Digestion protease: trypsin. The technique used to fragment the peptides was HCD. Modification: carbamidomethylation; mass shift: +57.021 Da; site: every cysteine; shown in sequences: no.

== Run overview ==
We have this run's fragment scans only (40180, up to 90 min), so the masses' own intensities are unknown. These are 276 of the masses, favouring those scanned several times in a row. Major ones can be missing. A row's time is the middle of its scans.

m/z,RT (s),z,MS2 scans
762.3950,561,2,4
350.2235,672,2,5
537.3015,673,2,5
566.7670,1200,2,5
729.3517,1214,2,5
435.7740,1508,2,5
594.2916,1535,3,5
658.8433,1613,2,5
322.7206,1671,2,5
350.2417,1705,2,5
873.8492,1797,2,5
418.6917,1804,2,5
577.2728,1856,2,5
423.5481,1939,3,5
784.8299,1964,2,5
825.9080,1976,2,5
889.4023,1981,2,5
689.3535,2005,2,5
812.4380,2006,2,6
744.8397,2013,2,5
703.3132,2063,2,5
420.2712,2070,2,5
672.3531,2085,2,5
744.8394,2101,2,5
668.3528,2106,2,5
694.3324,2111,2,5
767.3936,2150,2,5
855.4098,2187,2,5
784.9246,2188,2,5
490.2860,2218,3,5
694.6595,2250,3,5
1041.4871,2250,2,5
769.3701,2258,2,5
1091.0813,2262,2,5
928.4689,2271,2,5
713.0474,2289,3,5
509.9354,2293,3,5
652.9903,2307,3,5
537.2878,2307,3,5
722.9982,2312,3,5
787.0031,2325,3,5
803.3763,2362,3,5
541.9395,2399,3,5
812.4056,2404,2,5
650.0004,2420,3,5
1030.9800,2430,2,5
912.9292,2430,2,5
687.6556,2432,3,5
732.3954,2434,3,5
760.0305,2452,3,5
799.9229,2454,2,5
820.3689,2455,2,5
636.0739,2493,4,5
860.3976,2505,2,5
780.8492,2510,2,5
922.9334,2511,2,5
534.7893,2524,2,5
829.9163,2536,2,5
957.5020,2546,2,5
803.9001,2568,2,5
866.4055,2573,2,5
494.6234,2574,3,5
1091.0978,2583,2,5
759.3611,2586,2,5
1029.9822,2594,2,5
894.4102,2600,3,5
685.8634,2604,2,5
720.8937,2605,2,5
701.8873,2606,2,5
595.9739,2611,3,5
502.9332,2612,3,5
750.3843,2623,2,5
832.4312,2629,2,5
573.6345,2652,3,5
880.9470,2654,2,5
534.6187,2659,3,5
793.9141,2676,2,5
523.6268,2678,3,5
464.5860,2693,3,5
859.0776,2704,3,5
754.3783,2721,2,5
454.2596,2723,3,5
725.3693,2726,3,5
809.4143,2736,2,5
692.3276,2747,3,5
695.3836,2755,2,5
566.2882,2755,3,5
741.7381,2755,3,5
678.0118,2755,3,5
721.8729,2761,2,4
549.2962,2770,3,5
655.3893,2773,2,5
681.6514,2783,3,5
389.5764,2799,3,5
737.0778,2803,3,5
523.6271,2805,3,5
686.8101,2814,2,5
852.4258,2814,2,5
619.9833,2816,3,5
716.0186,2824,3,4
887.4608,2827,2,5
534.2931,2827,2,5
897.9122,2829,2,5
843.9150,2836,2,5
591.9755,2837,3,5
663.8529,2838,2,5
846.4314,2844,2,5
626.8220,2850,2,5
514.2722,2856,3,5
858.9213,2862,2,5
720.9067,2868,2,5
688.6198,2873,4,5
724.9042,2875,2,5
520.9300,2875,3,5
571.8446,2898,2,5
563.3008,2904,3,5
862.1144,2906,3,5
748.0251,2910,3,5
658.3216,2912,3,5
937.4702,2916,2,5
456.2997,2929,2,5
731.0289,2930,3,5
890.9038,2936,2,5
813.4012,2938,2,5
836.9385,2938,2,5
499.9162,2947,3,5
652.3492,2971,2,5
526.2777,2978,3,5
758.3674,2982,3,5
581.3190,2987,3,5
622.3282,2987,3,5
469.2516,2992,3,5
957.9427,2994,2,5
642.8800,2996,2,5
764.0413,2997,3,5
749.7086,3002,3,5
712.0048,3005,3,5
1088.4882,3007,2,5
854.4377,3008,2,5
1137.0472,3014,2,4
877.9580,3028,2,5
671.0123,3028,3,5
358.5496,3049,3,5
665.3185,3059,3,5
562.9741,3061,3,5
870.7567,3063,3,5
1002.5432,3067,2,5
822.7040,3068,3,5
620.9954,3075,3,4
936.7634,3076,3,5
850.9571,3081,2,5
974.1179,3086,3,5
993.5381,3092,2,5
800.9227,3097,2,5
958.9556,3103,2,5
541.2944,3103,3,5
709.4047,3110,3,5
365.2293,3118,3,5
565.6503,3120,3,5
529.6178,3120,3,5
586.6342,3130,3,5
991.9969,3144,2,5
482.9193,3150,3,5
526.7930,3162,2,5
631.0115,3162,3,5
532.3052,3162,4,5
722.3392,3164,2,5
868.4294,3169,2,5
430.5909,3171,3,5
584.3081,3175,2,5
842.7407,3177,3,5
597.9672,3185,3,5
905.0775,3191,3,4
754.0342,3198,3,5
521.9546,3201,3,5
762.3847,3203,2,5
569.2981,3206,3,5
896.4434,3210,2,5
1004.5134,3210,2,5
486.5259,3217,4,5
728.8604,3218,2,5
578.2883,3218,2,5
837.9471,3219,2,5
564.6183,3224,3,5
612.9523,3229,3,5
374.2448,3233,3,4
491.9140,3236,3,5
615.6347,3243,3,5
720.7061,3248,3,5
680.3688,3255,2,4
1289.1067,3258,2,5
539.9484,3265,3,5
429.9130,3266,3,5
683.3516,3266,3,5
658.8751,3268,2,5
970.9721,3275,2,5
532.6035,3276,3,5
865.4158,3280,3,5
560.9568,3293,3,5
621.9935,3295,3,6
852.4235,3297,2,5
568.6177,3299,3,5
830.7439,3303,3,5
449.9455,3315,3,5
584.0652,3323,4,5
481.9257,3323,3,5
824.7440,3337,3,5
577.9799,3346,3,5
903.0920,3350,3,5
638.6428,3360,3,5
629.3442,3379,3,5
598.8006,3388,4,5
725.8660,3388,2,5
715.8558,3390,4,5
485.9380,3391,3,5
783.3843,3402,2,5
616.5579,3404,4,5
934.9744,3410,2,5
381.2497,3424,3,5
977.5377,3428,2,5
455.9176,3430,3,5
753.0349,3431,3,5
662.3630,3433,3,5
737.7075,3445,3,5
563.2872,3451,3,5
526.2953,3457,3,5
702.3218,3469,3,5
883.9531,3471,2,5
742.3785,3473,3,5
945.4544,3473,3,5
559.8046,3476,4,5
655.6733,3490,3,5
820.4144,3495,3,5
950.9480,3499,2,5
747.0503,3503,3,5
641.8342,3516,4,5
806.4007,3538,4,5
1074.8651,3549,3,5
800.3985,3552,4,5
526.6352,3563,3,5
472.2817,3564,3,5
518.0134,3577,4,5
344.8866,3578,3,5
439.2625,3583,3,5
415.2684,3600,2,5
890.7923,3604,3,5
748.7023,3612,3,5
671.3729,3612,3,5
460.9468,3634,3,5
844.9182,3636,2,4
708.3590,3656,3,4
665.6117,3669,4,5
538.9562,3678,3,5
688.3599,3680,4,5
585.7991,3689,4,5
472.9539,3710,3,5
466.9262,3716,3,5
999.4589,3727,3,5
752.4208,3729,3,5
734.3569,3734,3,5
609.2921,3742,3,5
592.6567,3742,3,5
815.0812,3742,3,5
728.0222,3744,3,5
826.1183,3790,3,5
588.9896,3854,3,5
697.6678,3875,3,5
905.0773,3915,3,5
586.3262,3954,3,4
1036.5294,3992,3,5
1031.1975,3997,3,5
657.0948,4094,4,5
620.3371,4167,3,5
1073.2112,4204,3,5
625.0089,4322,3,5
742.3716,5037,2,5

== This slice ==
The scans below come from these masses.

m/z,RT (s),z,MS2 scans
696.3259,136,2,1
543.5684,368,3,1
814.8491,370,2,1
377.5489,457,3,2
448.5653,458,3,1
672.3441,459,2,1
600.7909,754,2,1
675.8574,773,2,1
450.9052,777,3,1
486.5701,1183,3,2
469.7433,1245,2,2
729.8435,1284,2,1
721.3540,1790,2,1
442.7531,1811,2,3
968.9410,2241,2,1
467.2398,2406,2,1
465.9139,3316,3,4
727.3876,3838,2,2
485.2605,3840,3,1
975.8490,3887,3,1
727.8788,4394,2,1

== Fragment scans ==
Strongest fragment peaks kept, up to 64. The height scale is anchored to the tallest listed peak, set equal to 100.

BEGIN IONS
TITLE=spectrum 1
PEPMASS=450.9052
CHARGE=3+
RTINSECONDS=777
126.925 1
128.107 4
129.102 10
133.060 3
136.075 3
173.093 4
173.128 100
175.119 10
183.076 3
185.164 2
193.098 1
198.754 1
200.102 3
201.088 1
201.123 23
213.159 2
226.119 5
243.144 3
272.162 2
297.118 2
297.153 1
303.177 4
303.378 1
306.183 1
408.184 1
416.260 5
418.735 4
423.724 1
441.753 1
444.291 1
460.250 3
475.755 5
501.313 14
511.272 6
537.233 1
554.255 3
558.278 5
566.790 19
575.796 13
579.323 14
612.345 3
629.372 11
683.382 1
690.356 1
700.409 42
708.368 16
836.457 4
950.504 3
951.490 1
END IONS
Ranked matches:
* SIEANKEYLQR 99%
Peaks accounted for:
173.13 → a2
201.12 → b2
566.79 → y9-H2O++
708.37 → y5
579.32 → y4
575.80 → y9++
175.12 → y1
511.27 → y8++
475.76 → y7++
416.26 → y3
173.09 → internal EA-CO
836.46 → y6
303.18 → y2
418.74 → y6++
950.50 → y7
136.08 → imm. Y
183.08 → internal EA-H2O
243.14 → internal NK
201.09 → internal EA
690.36 → y5-H2O

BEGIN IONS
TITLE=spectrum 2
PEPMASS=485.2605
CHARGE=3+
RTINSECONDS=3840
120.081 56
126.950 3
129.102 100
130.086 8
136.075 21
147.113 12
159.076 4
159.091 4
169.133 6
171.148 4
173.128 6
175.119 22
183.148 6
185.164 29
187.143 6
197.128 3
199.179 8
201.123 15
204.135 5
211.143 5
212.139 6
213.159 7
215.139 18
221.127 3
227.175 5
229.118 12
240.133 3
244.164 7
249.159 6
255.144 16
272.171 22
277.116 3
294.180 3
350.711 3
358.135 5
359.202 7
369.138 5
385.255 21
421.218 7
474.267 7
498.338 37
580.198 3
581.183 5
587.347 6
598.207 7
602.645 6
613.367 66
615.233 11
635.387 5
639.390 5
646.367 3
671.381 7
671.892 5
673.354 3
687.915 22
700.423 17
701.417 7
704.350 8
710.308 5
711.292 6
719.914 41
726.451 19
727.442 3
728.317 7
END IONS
Ranked matches:
* NDQGEALLDILPR 99%
Peaks accounted for:
613.37 → y5
498.34 → y4
175.12 → y1
272.17 → y2
385.26 → y3
726.45 → y6
255.14 → y2-NH3
615.23 → b6
728.32 → b7
598.21 → b6-NH3
711.29 → b7-NH3
358.14 → b3
710.31 → b7-H2O

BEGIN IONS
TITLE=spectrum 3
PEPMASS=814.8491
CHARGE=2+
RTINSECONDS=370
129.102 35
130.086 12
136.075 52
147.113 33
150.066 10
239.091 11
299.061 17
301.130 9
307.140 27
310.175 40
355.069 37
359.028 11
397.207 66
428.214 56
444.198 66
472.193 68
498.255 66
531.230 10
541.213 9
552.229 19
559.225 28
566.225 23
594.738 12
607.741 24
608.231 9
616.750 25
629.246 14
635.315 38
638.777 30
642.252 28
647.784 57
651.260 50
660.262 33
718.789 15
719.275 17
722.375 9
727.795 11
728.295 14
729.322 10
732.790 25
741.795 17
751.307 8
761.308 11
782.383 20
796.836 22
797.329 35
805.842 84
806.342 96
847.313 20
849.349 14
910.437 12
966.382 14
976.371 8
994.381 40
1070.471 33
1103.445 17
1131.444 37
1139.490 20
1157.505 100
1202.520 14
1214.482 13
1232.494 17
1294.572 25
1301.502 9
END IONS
Ranked matches:
* GGGYHSCQFHTSYK 99%
Peaks accounted for:
1157.51 → y9
806.34 → parent-NH3++
805.84 → parent-H2O++
472.19 → b5
397.21 → y3
498.26 → y4
444.20 → a5
647.78 → y10++
136.08 → imm. Y
651.26 → b12-H2O++
994.38 → b9
310.18 → y2
635.32 → y5
1131.44 → b10
129.10 → y1-H2O
660.26 → b12++
147.11 → y1
1070.47 → y8
638.78 → y10-H2O++
559.23 → b6
1294.57 → y10
616.75 → b11++
732.79 → b13-H2O++
607.74 → b11-H2O++
566.23 → b10++
1139.49 → y9-H2O
847.31 → b8
782.38 → y6
1103.45 → a10
741.80 → b13++
1232.49 → b11
966.38 → a9
1214.48 → b11-H2O
910.44 → y7
130.09 → y1-NH3
531.23 → a6
729.32 → y11++
301.13 → internal YH
608.23 → b11-NH3++
541.21 → b6-H2O
1301.50 → b12-H2O
976.37 → b9-H2O

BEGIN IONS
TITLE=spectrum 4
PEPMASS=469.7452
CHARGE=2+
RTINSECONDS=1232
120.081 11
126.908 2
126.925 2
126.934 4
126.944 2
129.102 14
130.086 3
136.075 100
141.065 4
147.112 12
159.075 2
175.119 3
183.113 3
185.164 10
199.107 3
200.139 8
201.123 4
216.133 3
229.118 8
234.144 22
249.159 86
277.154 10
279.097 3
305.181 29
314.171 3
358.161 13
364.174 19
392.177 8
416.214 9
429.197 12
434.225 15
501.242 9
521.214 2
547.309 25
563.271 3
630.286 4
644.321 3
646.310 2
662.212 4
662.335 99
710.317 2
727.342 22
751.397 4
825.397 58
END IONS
Ranked matches:
* LYDIEASK 99%
Peaks accounted for:
136.08 → imm. Y
662.34 → y6
249.16 → a2
825.40 → y7
305.18 → y3
547.31 → y5
234.14 → y2
434.23 → y4
129.10 → y1-H2O
358.16 → internal DIE
147.11 → y1
429.20 → internal DIEA
277.15 → b2
416.21 → y4-H2O
229.12 → internal DI
392.18 → b3
201.12 → internal DI-CO
141.07 → internal AS-H2O
216.13 → y2-H2O
279.10 → internal YD
644.32 → y6-H2O
314.17 → internal IEA
130.09 → y1-NH3
159.08 → internal AS

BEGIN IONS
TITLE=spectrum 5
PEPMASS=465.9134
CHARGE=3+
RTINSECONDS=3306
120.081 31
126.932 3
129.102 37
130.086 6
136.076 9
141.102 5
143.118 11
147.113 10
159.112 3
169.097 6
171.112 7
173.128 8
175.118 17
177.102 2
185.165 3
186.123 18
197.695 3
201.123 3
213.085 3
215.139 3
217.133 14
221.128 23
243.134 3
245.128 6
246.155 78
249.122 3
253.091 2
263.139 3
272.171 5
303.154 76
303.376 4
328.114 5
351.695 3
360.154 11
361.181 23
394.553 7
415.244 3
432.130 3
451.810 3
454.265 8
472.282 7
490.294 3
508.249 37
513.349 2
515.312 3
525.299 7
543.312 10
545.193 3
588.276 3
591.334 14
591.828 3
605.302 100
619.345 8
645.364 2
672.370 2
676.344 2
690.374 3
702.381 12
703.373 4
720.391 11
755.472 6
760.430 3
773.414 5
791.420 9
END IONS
Ranked matches:
* TFKLETAPFDAR 99%
Peaks accounted for:
605.30 → y5
246.16 → y2
303.15 → y5++
508.25 → y4
120.08 → imm. F
361.18 → y3
221.13 → a2
175.12 → y1
217.13 → internal PF-CO
702.38 → b6-H2O
720.39 → b6
360.15 → internal PFD
791.42 → b7
619.35 → b5
169.10 → internal AP
245.13 → internal PF
773.41 → b7-H2O
141.10 → internal AP-CO
243.13 → internal LE
249.12 → b2
351.70 → b6-H2O++
588.28 → y5-NH3
215.14 → internal LE-CO
676.34 → y6

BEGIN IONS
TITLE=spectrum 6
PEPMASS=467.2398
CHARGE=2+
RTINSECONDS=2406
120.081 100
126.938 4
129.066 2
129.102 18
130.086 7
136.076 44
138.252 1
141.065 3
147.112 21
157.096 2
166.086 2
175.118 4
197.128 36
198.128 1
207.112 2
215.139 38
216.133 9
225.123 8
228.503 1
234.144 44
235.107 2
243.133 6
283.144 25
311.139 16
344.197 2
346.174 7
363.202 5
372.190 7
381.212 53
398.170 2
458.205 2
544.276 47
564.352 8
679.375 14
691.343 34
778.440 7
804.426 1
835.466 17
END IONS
Ranked matches:
* ELFYFSK 98%
Peaks accounted for:
120.08 → imm. F
381.21 → y3
544.28 → y4
136.08 → imm. Y
234.14 → y2
215.14 → a2
691.34 → y5
283.14 → internal FY-CO
147.11 → y1
129.10 → y1-H2O
311.14 → internal FY
216.13 → y2-H2O
225.12 → b2-H2O
346.17 → y5++
372.19 → b3-H2O
130.09 → y1-NH3
243.13 → b2
363.20 → y3-H2O
235.11 → internal FS
398.17 → internal YFS
458.21 → internal FYF
207.11 → internal FS-CO
804.43 → y6
Looks chimeric with: VGVDYLLR (2+, m/z 467.77): b2 157.10, y1 175.12, y4 564.35, y5 679.38, y6 778.44, y7 835.47

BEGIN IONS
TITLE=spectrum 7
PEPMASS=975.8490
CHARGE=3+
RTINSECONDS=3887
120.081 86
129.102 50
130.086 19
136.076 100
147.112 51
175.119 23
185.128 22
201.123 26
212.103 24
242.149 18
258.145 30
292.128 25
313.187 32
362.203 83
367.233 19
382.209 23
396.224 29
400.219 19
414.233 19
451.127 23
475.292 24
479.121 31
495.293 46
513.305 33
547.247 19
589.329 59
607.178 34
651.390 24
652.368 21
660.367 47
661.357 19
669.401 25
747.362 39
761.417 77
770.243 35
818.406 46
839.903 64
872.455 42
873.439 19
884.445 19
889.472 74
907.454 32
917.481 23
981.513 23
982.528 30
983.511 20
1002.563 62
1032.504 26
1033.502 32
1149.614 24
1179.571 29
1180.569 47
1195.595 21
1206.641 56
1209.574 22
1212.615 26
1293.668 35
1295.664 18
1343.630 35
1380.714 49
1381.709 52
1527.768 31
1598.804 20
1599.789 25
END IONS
Ranked matches:
* IAQTVGVTEQQGLAFSSGFLQTANLSQK via the M+2 peak 99%
Peaks accounted for:
120.08 → imm. F
362.20 → y3
761.42 → y7
889.47 → y8
1002.56 → y9
589.33 → y5
1206.64 → y11
1381.71 → y13 isotope
147.11 → y1
129.10 → y1-H2O
1380.71 → y13
660.37 → y6
495.29 → b5-H2O
872.46 → y8-NH3
1293.67 → y12
513.31 → b5
313.19 → b3
1527.77 → y14
258.15 → y2-NH3
396.22 → b4-H2O
201.12 → internal TV
1212.62 → b12
669.40 → b7
292.13 → internal SGF
1149.61 → y10
475.29 → y4
651.39 → b7-H2O
185.13 → b2
652.37 → b7-NH3
1195.60 → b12-NH3
1598.80 → y15
130.09 → y1-NH3
400.22 → internal AQTV
414.23 → b4
242.15 → internal LQ

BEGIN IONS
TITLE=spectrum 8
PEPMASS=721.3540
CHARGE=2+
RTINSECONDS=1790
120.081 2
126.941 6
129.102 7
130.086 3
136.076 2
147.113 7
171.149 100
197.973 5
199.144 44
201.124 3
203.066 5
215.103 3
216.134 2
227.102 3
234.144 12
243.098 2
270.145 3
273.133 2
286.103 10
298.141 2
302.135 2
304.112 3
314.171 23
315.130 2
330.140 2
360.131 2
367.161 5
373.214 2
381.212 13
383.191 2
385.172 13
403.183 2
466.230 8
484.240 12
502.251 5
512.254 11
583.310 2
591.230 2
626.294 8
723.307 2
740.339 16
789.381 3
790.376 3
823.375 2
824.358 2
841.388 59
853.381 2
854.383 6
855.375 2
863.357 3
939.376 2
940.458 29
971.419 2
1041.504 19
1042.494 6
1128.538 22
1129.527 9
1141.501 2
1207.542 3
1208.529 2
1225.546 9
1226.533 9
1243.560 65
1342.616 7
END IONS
Ranked matches:
* VVDSTVTNNMFSK 99%
Peaks accounted for:
171.15 → a2
1243.56 → y11
841.39 → y7
199.14 → b2
940.46 → y8
314.17 → b3
1128.54 → y10
1041.50 → y9
740.34 → y6
381.21 → y3
234.14 → y2
484.24 → b5-H2O
512.25 → y4
286.10 → internal DST-H2O
1225.55 → y11-H2O
1226.53 → y11-NH3
626.29 → y5
147.11 → y1
129.10 → y1-H2O
502.25 → b5
203.07 → internal DS
304.11 → internal DST
215.10 → internal VD
201.12 → internal TV
130.09 → y1-NH3
403.18 → internal VDST
723.31 → y6-NH3
302.14 → internal VDS
120.08 → imm. F
823.38 → y7-H2O
824.36 → y7-NH3
383.19 → b4-H2O
583.31 → b6-H2O
330.14 → internal TNN
360.13 → internal NNM
216.13 → y2-H2O

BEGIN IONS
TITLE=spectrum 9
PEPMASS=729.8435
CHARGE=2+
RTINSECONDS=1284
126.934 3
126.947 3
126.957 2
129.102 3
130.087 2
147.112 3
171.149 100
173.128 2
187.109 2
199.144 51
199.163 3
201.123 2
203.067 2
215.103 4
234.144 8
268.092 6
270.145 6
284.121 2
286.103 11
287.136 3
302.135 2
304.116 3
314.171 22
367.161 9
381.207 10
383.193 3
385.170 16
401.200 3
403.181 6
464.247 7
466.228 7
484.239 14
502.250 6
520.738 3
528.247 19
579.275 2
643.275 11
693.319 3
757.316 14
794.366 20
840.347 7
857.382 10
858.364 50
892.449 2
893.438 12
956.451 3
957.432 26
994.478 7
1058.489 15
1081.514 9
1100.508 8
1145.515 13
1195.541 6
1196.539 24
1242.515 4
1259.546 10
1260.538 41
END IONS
Relative to scan 8, the neutral mass is about 16.98 Da heavier. Shared peaks include that scan's b2, b3, b5, y1 and y2. Moved by the same mass: that scan's y5 to 643.28, y6 to 757.32, y7 to 858.36, y8 to 957.43, y9 to 1058.49.
Ranked matches:
* VVDSTVTNN[+0.9840]M[+15.9949]FSK 98%
Peaks accounted for:
171.15 → a2
199.14 → b2
858.36 → y7
1260.54 → y11
957.43 → y8
1196.54 → y11-CH4SO
314.17 → b3
794.37 → y7-CH4SO
528.25 → y4
1058.49 → y9
484.24 → b5-H2O
757.32 → y6
1145.52 → y10
893.44 → y8-CH4SO
643.28 → y5
286.10 → internal DST-H2O
1081.51 → y10-CH4SO
234.14 → y2
464.25 → y4-CH4SO
994.48 → y9-CH4SO
840.35 → y7-H2O
502.25 → b5
403.18 → internal VDST
215.10 → internal VD
129.10 → y1-H2O
401.20 → b4
520.74 → y9-H2O++
693.32 → y6-CH4SO
147.11 → y1
383.19 → b4-H2O
304.12 → internal DST
579.28 → y5-CH4SO
203.07 → internal DS
284.12 → internal VDS-H2O
302.14 → internal VDS
201.12 → internal TV
130.09 → y1-NH3
187.11 → internal VD-CO
173.13 → internal TV-CO

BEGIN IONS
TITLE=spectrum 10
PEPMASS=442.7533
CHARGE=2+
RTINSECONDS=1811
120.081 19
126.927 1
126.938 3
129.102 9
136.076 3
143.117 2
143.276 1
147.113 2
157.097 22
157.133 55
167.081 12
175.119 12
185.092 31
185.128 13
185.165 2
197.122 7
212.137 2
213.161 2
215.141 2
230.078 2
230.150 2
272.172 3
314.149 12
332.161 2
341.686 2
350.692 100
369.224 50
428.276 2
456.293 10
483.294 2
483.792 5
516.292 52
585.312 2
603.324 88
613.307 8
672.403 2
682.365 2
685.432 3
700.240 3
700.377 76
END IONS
Ranked matches:
* AIPSFPPR 99%
Peaks accounted for:
350.69 → y6++
603.32 → y5
700.38 → y6
157.13 → a2
516.29 → y4
369.22 → y3
185.09 → internal PS
157.10 → internal PS-CO
120.08 → imm. F
185.13 → b2
314.15 → internal PSF-H2O
167.08 → internal PS-H2O
175.12 → y1
272.17 → y2
341.69 → y6-H2O++
332.16 → internal PSF
585.31 → y5-H2O
682.37 → y6-H2O

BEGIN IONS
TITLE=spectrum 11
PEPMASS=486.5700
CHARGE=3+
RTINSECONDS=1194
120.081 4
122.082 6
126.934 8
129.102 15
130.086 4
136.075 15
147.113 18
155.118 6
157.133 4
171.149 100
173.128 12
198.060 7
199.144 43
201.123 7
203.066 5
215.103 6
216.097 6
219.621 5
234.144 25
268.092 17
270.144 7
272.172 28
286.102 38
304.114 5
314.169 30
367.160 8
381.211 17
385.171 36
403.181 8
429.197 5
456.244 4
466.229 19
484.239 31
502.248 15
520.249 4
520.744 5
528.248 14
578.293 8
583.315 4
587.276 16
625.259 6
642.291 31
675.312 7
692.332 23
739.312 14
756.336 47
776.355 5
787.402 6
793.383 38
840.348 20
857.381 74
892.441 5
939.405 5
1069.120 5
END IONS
Against scan 9, this peptide measures about 0.98 Da lighter. Recurring here: scan 9's b2, b3, b5, y1, y2 and y4. Shifted by that mass: that scan's y5 to 642.29, y6 to 756.34, y7 to 857.38.
Ranked matches:
* VVDSTVTNNM[+15.9949]FSK 99%
Peaks accounted for:
171.15 → a2
857.38 → y7
756.34 → y6
199.14 → b2
793.38 → y7-CH4SO
286.10 → internal DST-H2O
642.29 → y5
484.24 → b5-H2O
314.17 → b3
234.14 → y2
692.33 → y6-CH4SO
840.35 → y7-NH3
147.11 → y1
381.21 → y3
129.10 → y1-H2O
502.25 → b5
739.31 → y6-NH3
528.25 → y4
173.13 → internal TV-CO
403.18 → internal VDST
578.29 → y5-CH4SO
201.12 → internal TV
216.10 → internal TN
215.10 → internal VD
625.26 → y5-NH3
203.07 → internal DS
304.11 → internal DST
429.20 → y7++
520.74 → y9-NH3++
583.32 → b6-H2O
520.25 → y9-H2O++
120.08 → imm. F
130.09 → y1-NH3

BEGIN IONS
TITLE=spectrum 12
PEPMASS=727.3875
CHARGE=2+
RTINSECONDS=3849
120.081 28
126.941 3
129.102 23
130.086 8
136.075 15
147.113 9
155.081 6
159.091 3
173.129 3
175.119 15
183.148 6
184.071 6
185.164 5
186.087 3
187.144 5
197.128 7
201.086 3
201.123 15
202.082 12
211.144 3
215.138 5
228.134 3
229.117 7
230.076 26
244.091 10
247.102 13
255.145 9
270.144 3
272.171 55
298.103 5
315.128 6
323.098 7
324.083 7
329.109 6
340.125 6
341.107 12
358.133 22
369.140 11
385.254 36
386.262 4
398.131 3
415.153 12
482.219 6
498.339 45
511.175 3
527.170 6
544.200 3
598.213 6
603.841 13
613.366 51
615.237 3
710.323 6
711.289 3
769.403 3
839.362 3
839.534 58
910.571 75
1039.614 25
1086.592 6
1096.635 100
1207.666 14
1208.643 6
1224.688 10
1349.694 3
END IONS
The same neutral mass as scan 2, at another charge and at about the same time. Recurring here: that scan's b3, b6, y1, y2, y3, y4 and y5.
Ranked matches:
* NDQGEALLDILPR 99%
Peaks accounted for:
1096.64 → y10
910.57 → y8
839.53 → y7
272.17 → y2
613.37 → y5
498.34 → y4
385.25 → y3
230.08 → b2
1039.61 → y9
358.13 → b3
201.12 → internal LD-CO
175.12 → y1
1207.67 → y11-NH3
603.84 → y11-H2O++
415.15 → b4
341.11 → b3-NH3
202.08 → a2
1224.69 → y11
244.09 → internal DQ
255.15 → y2-NH3
229.12 → internal LD
598.21 → b6-NH3
340.13 → b3-H2O
527.17 → b5-NH3
315.13 → internal QGE
183.15 → internal LP-CO
711.29 → b7-NH3
186.09 → internal QG
211.14 → internal LP
615.24 → b6
201.09 → internal EA
544.20 → b5
398.13 → b4-NH3

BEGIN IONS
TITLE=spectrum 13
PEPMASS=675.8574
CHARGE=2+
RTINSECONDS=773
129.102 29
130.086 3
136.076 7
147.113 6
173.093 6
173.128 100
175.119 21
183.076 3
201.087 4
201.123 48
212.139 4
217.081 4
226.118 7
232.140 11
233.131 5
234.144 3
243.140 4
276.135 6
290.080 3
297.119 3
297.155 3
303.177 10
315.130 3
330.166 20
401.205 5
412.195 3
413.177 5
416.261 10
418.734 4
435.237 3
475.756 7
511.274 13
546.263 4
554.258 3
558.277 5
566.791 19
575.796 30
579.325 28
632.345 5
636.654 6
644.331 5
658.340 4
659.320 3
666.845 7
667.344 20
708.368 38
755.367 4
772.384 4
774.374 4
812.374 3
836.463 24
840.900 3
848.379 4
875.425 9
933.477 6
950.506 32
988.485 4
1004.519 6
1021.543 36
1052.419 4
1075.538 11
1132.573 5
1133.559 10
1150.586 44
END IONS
The same neutral mass as scan 1, in a different charge state and at about the same time. Shared peaks include scan 1's y4, y5, y6, y6++, y7, y7++, y8++ and y9++.
Ranked matches:
* SIEANKEYLQR 99%
Peaks accounted for:
173.13 → a2
201.12 → b2
1150.59 → y9
708.37 → y5
1021.54 → y8
950.51 → y7
575.80 → y9++
579.33 → y4
836.46 → y6
175.12 → y1
330.17 → b3
667.34 → parent-NH3++
566.79 → y9-H2O++
511.27 → y8++
1133.56 → y9-NH3
416.26 → y3
303.18 → y2
136.08 → imm. Y
475.76 → y7++
666.85 → parent-H2O++
173.09 → internal EA-CO
1004.52 → y8-NH3
933.48 → y7-NH3
632.35 → y10++
401.21 → b4
1132.57 → y9-H2O
772.38 → b7
418.73 → y6++
201.09 → internal EA
297.12 → internal EAN-H2O
183.08 → internal EA-H2O
315.13 → internal EAN

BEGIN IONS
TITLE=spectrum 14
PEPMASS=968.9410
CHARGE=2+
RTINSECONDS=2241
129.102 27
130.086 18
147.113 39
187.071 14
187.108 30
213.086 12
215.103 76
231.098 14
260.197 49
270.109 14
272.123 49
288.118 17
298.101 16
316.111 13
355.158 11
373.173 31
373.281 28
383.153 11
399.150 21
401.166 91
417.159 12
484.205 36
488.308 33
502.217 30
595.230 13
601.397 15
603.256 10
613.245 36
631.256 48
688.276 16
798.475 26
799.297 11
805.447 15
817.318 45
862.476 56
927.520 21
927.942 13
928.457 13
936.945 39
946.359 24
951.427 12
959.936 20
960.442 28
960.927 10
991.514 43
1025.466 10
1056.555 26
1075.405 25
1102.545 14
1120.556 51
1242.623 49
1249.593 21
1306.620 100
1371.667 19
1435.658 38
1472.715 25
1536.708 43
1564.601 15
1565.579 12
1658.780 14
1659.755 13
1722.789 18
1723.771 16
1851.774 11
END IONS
Ranked matches:
* AE[+14.0157]GETEGEEEGGM[+15.9949]LDILK 90%
Peaks accounted for:
1306.62 → y12
401.17 → b4
215.10 → b2
862.48 → y8
1120.56 → y10
1242.62 → y12-CH4SO
260.20 → y2
272.12 → b3
631.26 → b6
817.32 → b8
1536.71 → y14
991.51 → y9
936.95 → parent-CH4SO++
147.11 → y1
1435.66 → y13
484.21 → b5-H2O
613.25 → b6-H2O
488.31 → y4
373.17 → a4
502.22 → b5
187.11 → a2
960.44 → parent-H2O++ isotope
373.28 → y3
129.10 → y1-H2O
798.48 → y8-CH4SO
1056.56 → y10-CH4SO
1075.41 → b10
1472.72 → y14-CH4SO
946.36 → b9
1249.59 → y11
927.52 → y9-CH4SO
959.94 → parent-H2O++
1371.67 → y13-CH4SO
1722.79 → y16
130.09 → y1-NH3
288.12 → internal GET
298.10 → internal EGE-H2O
688.28 → b7
1564.60 → b15
601.40 → y5
805.45 → y7
1102.55 → y10-H2O
1658.78 → y16-CH4SO
270.11 → internal GET-H2O
231.10 → internal ET
187.07 → internal GE
316.11 → internal EGE
213.09 → internal ET-H2O
417.16 → internal GETE
383.15 → b4-H2O

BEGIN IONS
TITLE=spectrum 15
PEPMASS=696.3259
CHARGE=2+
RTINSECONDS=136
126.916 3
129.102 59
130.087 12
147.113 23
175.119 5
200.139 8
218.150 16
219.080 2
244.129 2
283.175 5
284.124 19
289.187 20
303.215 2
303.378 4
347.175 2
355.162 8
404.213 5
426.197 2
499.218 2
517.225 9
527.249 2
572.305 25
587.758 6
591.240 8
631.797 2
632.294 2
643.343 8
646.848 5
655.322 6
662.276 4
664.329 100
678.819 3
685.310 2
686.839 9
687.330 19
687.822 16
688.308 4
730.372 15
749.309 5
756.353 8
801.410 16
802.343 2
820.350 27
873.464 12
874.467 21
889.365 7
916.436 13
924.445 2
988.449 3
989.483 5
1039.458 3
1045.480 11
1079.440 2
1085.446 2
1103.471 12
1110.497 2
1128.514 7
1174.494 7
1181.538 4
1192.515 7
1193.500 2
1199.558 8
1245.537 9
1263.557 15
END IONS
Ranked matches:
* KAM[+15.9949]EDASAPADAAK 99%
Peaks accounted for:
664.33 → parent-CH4SO++
129.10 → y1-H2O
820.35 → b8
572.31 → y6
147.11 → y1
289.19 → y3
687.33 → parent-H2O++
284.12 → internal PAD
801.41 → y9
218.15 → y2
687.82 → parent-NH3++
730.37 → y8
1263.56 → y13
916.44 → y10
130.09 → y1-NH3
1103.47 → b11
1045.48 → y11
1245.54 → b13
1199.56 → y13-CH4SO
756.35 → b8-CH4SO
200.14 → b2
591.24 → b5
643.34 → y7
355.16 → internal APAD
1192.52 → y12
1128.51 → y12-CH4SO
1174.49 → b12
587.76 → b12++
283.18 → b3-CH4SO
749.31 → b7
404.21 → y4
1181.54 → b13-CH4SO
662.28 → b6
988.45 → b10
802.34 → b8-H2O
219.08 → internal AM[+15.9949]
347.18 → b3
527.25 → b5-CH4SO
426.20 → internal PADAA
924.45 → b10-CH4SO
1085.45 → b11-H2O

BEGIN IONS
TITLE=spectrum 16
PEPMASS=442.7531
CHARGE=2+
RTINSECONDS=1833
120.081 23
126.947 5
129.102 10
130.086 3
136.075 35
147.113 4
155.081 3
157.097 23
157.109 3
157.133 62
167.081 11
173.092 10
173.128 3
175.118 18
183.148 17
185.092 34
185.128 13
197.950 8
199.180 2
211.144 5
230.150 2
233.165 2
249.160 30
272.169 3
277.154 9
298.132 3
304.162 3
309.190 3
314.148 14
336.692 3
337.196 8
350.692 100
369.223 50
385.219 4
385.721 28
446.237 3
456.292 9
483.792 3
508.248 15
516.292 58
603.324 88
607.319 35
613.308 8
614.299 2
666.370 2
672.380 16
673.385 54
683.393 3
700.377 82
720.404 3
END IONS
The same precursor as scan 10 and at about the same time. Shared peaks include that scan's b2, y1, y2, y3, y5, y6 and y6++.
Ranked matches:
* AIPSFPPR 98%
Peaks accounted for:
350.69 → y6++
603.32 → y5
700.38 → y6
157.13 → a2
369.22 → y3
185.09 → internal PS
157.10 → internal PS-CO
120.08 → imm. F
175.12 → y1
183.15 → internal IP-CO
185.13 → b2
167.08 → internal PS-H2O
211.14 → internal IP
157.11 → y1-H2O
272.17 → y2

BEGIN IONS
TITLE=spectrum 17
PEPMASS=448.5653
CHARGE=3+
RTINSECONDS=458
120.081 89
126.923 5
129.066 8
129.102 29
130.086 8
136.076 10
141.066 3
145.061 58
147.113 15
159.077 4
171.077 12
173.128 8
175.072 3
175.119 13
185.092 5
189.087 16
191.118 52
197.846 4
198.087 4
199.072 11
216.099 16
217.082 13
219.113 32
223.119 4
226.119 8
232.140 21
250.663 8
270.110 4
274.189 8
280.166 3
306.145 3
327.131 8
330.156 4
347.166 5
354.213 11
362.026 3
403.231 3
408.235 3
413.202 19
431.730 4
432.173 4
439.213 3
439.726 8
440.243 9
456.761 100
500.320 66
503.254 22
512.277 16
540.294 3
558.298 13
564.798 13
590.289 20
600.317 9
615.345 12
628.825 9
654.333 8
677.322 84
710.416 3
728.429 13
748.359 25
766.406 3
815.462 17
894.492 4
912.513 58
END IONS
Ranked matches:
* SGASEPSLDPQKK 99%
Peaks accounted for:
456.76 → y8++
500.32 → y4
912.51 → y8
145.06 → b2
129.10 → y1-H2O
590.29 → b12-H2O++
413.20 → internal PSLD
815.46 → y7
512.28 → y9-H2O++
216.10 → b3
189.09 → internal SE-CO
147.11 → y1
564.80 → y10++
728.43 → y6
217.08 → internal SE
615.35 → y5
354.21 → internal PQK
199.07 → internal SE-H2O
628.83 → y12++
600.32 → y11++
129.07 → internal GA
250.66 → y4++
130.09 → y1-NH3
226.12 → internal PQ
185.09 → internal PS
159.08 → internal AS
432.17 → b5
198.09 → b3-H2O
141.07 → internal AS-H2O
408.24 → y7++
710.42 → y6-H2O
Looks chimeric with: FASSGVDGR (2+, m/z 448.22): y1 175.12, b2 219.11, y2 232.14, b3 306.15, y3 347.17, y5 503.25, y7 677.32, y8 748.36

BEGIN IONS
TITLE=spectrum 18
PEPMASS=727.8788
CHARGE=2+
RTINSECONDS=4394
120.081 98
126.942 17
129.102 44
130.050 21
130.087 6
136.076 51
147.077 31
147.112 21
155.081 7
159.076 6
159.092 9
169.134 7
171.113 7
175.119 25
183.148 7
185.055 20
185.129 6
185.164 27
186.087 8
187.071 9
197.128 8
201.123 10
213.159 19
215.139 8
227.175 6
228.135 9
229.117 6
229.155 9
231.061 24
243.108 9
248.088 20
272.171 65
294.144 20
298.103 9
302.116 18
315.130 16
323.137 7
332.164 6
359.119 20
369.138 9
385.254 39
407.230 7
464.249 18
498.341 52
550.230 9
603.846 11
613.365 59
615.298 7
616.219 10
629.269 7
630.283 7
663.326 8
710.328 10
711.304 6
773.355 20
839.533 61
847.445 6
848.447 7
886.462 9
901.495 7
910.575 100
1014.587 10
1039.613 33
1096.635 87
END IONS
Relative to scan 12, the neutral mass is about 0.98 Da heavier. Shared peaks include scan 12's y2, y3, y4, y5, y7, y8, y9 and y10. Shifted by that mass: scan 12's b2 to 231.06, b3 to 359.12, b6 to 616.22.
Ranked matches:
* N[+0.9840]DQGEALLDILPR 98%
Peaks accounted for:
910.58 → y8
1096.64 → y10
272.17 → y2
839.53 → y7
613.37 → y5
498.34 → y4
385.25 → y3
1039.61 → y9
175.12 → y1
231.06 → b2
359.12 → b3
315.13 → internal QGE
603.85 → y11-H2O++
201.12 → internal LD-CO
616.22 → b6
187.07 → internal GE
186.09 → internal QG
185.13 → internal AL
159.08 → internal GE-CO
227.18 → internal LL
229.12 → internal LD

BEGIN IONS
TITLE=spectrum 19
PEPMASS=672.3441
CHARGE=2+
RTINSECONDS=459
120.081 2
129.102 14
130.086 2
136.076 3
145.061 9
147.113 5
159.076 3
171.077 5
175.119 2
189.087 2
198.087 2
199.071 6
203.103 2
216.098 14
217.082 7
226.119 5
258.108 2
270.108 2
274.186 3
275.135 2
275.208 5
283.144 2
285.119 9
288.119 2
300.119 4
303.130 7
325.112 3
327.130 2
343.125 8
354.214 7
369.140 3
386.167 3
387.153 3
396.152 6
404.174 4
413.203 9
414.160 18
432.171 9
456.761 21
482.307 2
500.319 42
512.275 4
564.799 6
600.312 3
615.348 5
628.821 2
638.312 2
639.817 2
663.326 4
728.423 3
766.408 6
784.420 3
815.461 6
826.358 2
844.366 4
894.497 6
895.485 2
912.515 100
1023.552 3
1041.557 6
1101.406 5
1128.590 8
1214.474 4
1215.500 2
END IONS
Same neutral mass as scan 17, at another charge and at about the same time. The peaks in common include that scan's y4, y5, y6, y7, y8, y8++, y10++ and y11++.
Ranked matches:
* SGASEPSLDPQKK 99%
Peaks accounted for:
912.52 → y8
500.32 → y4
456.76 → y8++
414.16 → b5-H2O
129.10 → y1-H2O
216.10 → b3
285.12 → b4-H2O
413.20 → internal PSLD
432.17 → b5
145.06 → b2
1128.59 → y10
303.13 → b4
354.21 → internal PQK
217.08 → internal SE
199.07 → internal SE-H2O
564.80 → y10++
815.46 → y7
1041.56 → y9
894.50 → y8-H2O
226.12 → internal PQ
147.11 → y1
615.35 → y5
275.21 → y2
512.28 → y9-H2O++
844.37 → b9
404.17 → a5
1023.55 → y9-H2O
728.42 → y6
600.31 → y11++
159.08 → internal AS
638.31 → internal PSLDPQ
130.09 → y1-NH3
198.09 → b3-H2O
482.31 → y4-H2O
826.36 → b9-H2O
895.49 → y8-NH3
270.11 → internal ASE-H2O
275.14 → a4
288.12 → internal ASE
189.09 → internal SE-CO

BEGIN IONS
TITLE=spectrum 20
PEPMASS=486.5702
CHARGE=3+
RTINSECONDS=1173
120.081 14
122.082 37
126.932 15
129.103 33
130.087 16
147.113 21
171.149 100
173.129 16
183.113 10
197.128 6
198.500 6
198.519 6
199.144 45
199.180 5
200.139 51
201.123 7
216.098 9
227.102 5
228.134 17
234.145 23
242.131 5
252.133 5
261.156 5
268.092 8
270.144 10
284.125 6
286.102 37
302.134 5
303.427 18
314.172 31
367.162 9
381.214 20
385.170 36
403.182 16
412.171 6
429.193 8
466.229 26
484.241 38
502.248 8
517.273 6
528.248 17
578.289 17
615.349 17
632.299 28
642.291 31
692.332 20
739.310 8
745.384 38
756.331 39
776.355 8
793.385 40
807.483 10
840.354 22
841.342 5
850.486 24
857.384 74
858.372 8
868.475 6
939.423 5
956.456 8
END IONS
Same precursor as scan 11 and at about the same time. Recurring here: scan 11's y1, y2, y3, y4, y5, y6, y7 and y7++.
Ranked matches:
* VVDSTVTNNM[+15.9949]FSK 99%
Peaks accounted for:
171.15 → a2
857.38 → y7
199.14 → b2
793.39 → y7-CH4SO
756.33 → y6
484.24 → b5-H2O
129.10 → y1-H2O
314.17 → b3
642.29 → y5
234.15 → y2
840.35 → y7-NH3
147.11 → y1
381.21 → y3
692.33 → y6-CH4SO
528.25 → y4
578.29 → y5-CH4SO
403.18 → internal VDST
173.13 → internal TV-CO
130.09 → y1-NH3
120.08 → imm. F
183.11 → internal TV-H2O
216.10 → internal TN
956.46 → y8
502.25 → b5
429.19 → y7++
739.31 → y6-NH3
201.12 → internal TV
284.13 → internal VDS-H2O
939.42 → y8-NH3
302.13 → internal VDS

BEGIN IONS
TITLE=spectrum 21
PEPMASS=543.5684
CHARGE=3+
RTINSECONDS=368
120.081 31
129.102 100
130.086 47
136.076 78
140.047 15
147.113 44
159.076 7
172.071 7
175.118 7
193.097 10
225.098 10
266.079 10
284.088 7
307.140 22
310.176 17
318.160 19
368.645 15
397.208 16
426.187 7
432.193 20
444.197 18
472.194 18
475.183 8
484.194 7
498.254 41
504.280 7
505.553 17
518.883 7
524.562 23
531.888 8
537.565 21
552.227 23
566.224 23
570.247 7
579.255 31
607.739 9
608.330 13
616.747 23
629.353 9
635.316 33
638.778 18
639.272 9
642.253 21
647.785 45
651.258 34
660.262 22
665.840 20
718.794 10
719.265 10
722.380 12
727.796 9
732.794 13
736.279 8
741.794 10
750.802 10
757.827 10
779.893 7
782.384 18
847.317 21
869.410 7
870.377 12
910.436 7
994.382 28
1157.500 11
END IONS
Same neutral mass as scan 3, in a different charge state and at about the same time. Shared peaks include that scan's y2, y3, y4, y5, y6, y7, y9 and y10++.
Ranked matches:
* GGGYHSCQFHTSYK 99%
Peaks accounted for:
129.10 → y1-H2O
136.08 → imm. Y
130.09 → y1-NH3
647.79 → y10++
147.11 → y1
498.25 → y4
651.26 → b12-H2O++
635.32 → y5
579.26 → y9++
120.08 → imm. F
994.38 → b9
524.56 → y13+++
616.75 → b11++
566.22 → b10++
660.26 → b12++
847.32 → b8
537.57 → parent-H2O+++
318.16 → y5++
472.19 → b5
444.20 → a5
782.38 → y6
638.78 → y10-H2O++
310.18 → y2
505.55 → y12+++
397.21 → y3
732.79 → b13-H2O++
1157.50 → y9
757.83 → y12++
741.79 → b13++
225.10 → internal HS
639.27 → y10-NH3++
607.74 → b11-H2O++
910.44 → y7
172.07 → b3
570.25 → y9-H2O++

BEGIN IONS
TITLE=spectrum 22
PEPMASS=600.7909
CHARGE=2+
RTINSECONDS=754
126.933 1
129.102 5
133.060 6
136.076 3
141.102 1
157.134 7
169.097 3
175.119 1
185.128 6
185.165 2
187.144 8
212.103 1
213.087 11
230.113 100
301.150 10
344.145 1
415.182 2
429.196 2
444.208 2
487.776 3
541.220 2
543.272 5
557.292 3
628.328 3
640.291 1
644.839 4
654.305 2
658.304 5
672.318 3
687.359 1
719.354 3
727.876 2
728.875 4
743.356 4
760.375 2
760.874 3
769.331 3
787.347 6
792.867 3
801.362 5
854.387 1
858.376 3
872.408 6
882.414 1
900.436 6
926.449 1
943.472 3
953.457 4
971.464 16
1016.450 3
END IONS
Ranked matches:
* LAEDKDEVAPN 99%
Peaks accounted for:
230.11 → y2
971.46 → b9
213.09 → y2-NH3
301.15 → y3
157.13 → a2
185.13 → b2
900.44 → b8
133.06 → y1
801.36 → b7
953.46 → b9-H2O
943.47 → a9
1016.45 → y9
672.32 → b6
557.29 → b5
169.10 → internal AP
429.20 → b4
415.18 → internal DEVA
444.21 → y8++
654.31 → b6-H2O
882.41 → b8-H2O
344.15 → internal DEV
212.10 → y2-H2O
141.10 → internal AP-CO

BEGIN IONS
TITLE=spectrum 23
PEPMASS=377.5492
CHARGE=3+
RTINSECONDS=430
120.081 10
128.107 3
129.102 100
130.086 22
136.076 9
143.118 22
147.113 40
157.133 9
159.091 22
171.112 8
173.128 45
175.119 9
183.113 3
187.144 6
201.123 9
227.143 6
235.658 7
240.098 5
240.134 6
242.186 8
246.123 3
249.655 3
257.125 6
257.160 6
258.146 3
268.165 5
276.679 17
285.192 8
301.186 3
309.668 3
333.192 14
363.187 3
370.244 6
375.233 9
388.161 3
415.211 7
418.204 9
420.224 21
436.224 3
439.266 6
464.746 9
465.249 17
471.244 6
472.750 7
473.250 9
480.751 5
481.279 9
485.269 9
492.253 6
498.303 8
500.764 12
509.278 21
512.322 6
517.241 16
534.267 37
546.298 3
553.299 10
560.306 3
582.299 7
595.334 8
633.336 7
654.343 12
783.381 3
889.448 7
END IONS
Ranked matches:
* LKQQVNSWK 99%
Peaks accounted for:
129.10 → y1-H2O
147.11 → y1
534.27 → y4
130.09 → y1-NH3
159.09 → imm. W
420.22 → y3
509.28 → y8++
517.24 → y4-NH3
333.19 → y2
500.76 → y8-NH3++
481.28 → b4-NH3
498.30 → b4
242.19 → b2
633.34 → y5
889.45 → y7
370.24 → b3
388.16 → internal NSW
436.22 → y7-H2O++
249.66 → b4++

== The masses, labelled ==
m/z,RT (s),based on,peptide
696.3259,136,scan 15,KAM[+15.9949]EDASAPADAAK
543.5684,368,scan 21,GGGYHSCQFHTSYK
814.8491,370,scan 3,GGGYHSCQFHTSYK
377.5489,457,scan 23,LKQQVNSWK
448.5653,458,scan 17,SGASEPSLDPQKK
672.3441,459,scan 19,SGASEPSLDPQKK
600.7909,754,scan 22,LAEDKDEVAPN
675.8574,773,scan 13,SIEANKEYLQR
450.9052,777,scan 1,SIEANKEYLQR
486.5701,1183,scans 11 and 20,VVDSTVTNNM[+15.9949]FSK
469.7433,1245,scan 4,LYDIEASK
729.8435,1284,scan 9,VVDSTVTNN[+0.9840]M[+15.9949]FSK
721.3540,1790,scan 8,VVDSTVTNNMFSK
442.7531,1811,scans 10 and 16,AIPSFPPR
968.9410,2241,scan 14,AE[+14.0157]GETEGEEEGGM[+15.9949]LDILK
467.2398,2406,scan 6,ELFYFSK
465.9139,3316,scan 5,TFKLETAPFDAR
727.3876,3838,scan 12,NDQGEALLDILPR
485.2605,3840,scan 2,NDQGEALLDILPR
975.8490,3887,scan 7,IAQTVGVTEQQGLAFSSGFLQTANLSQK via the M+2 peak
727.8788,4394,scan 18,N[+0.9840]DQGEALLDILPR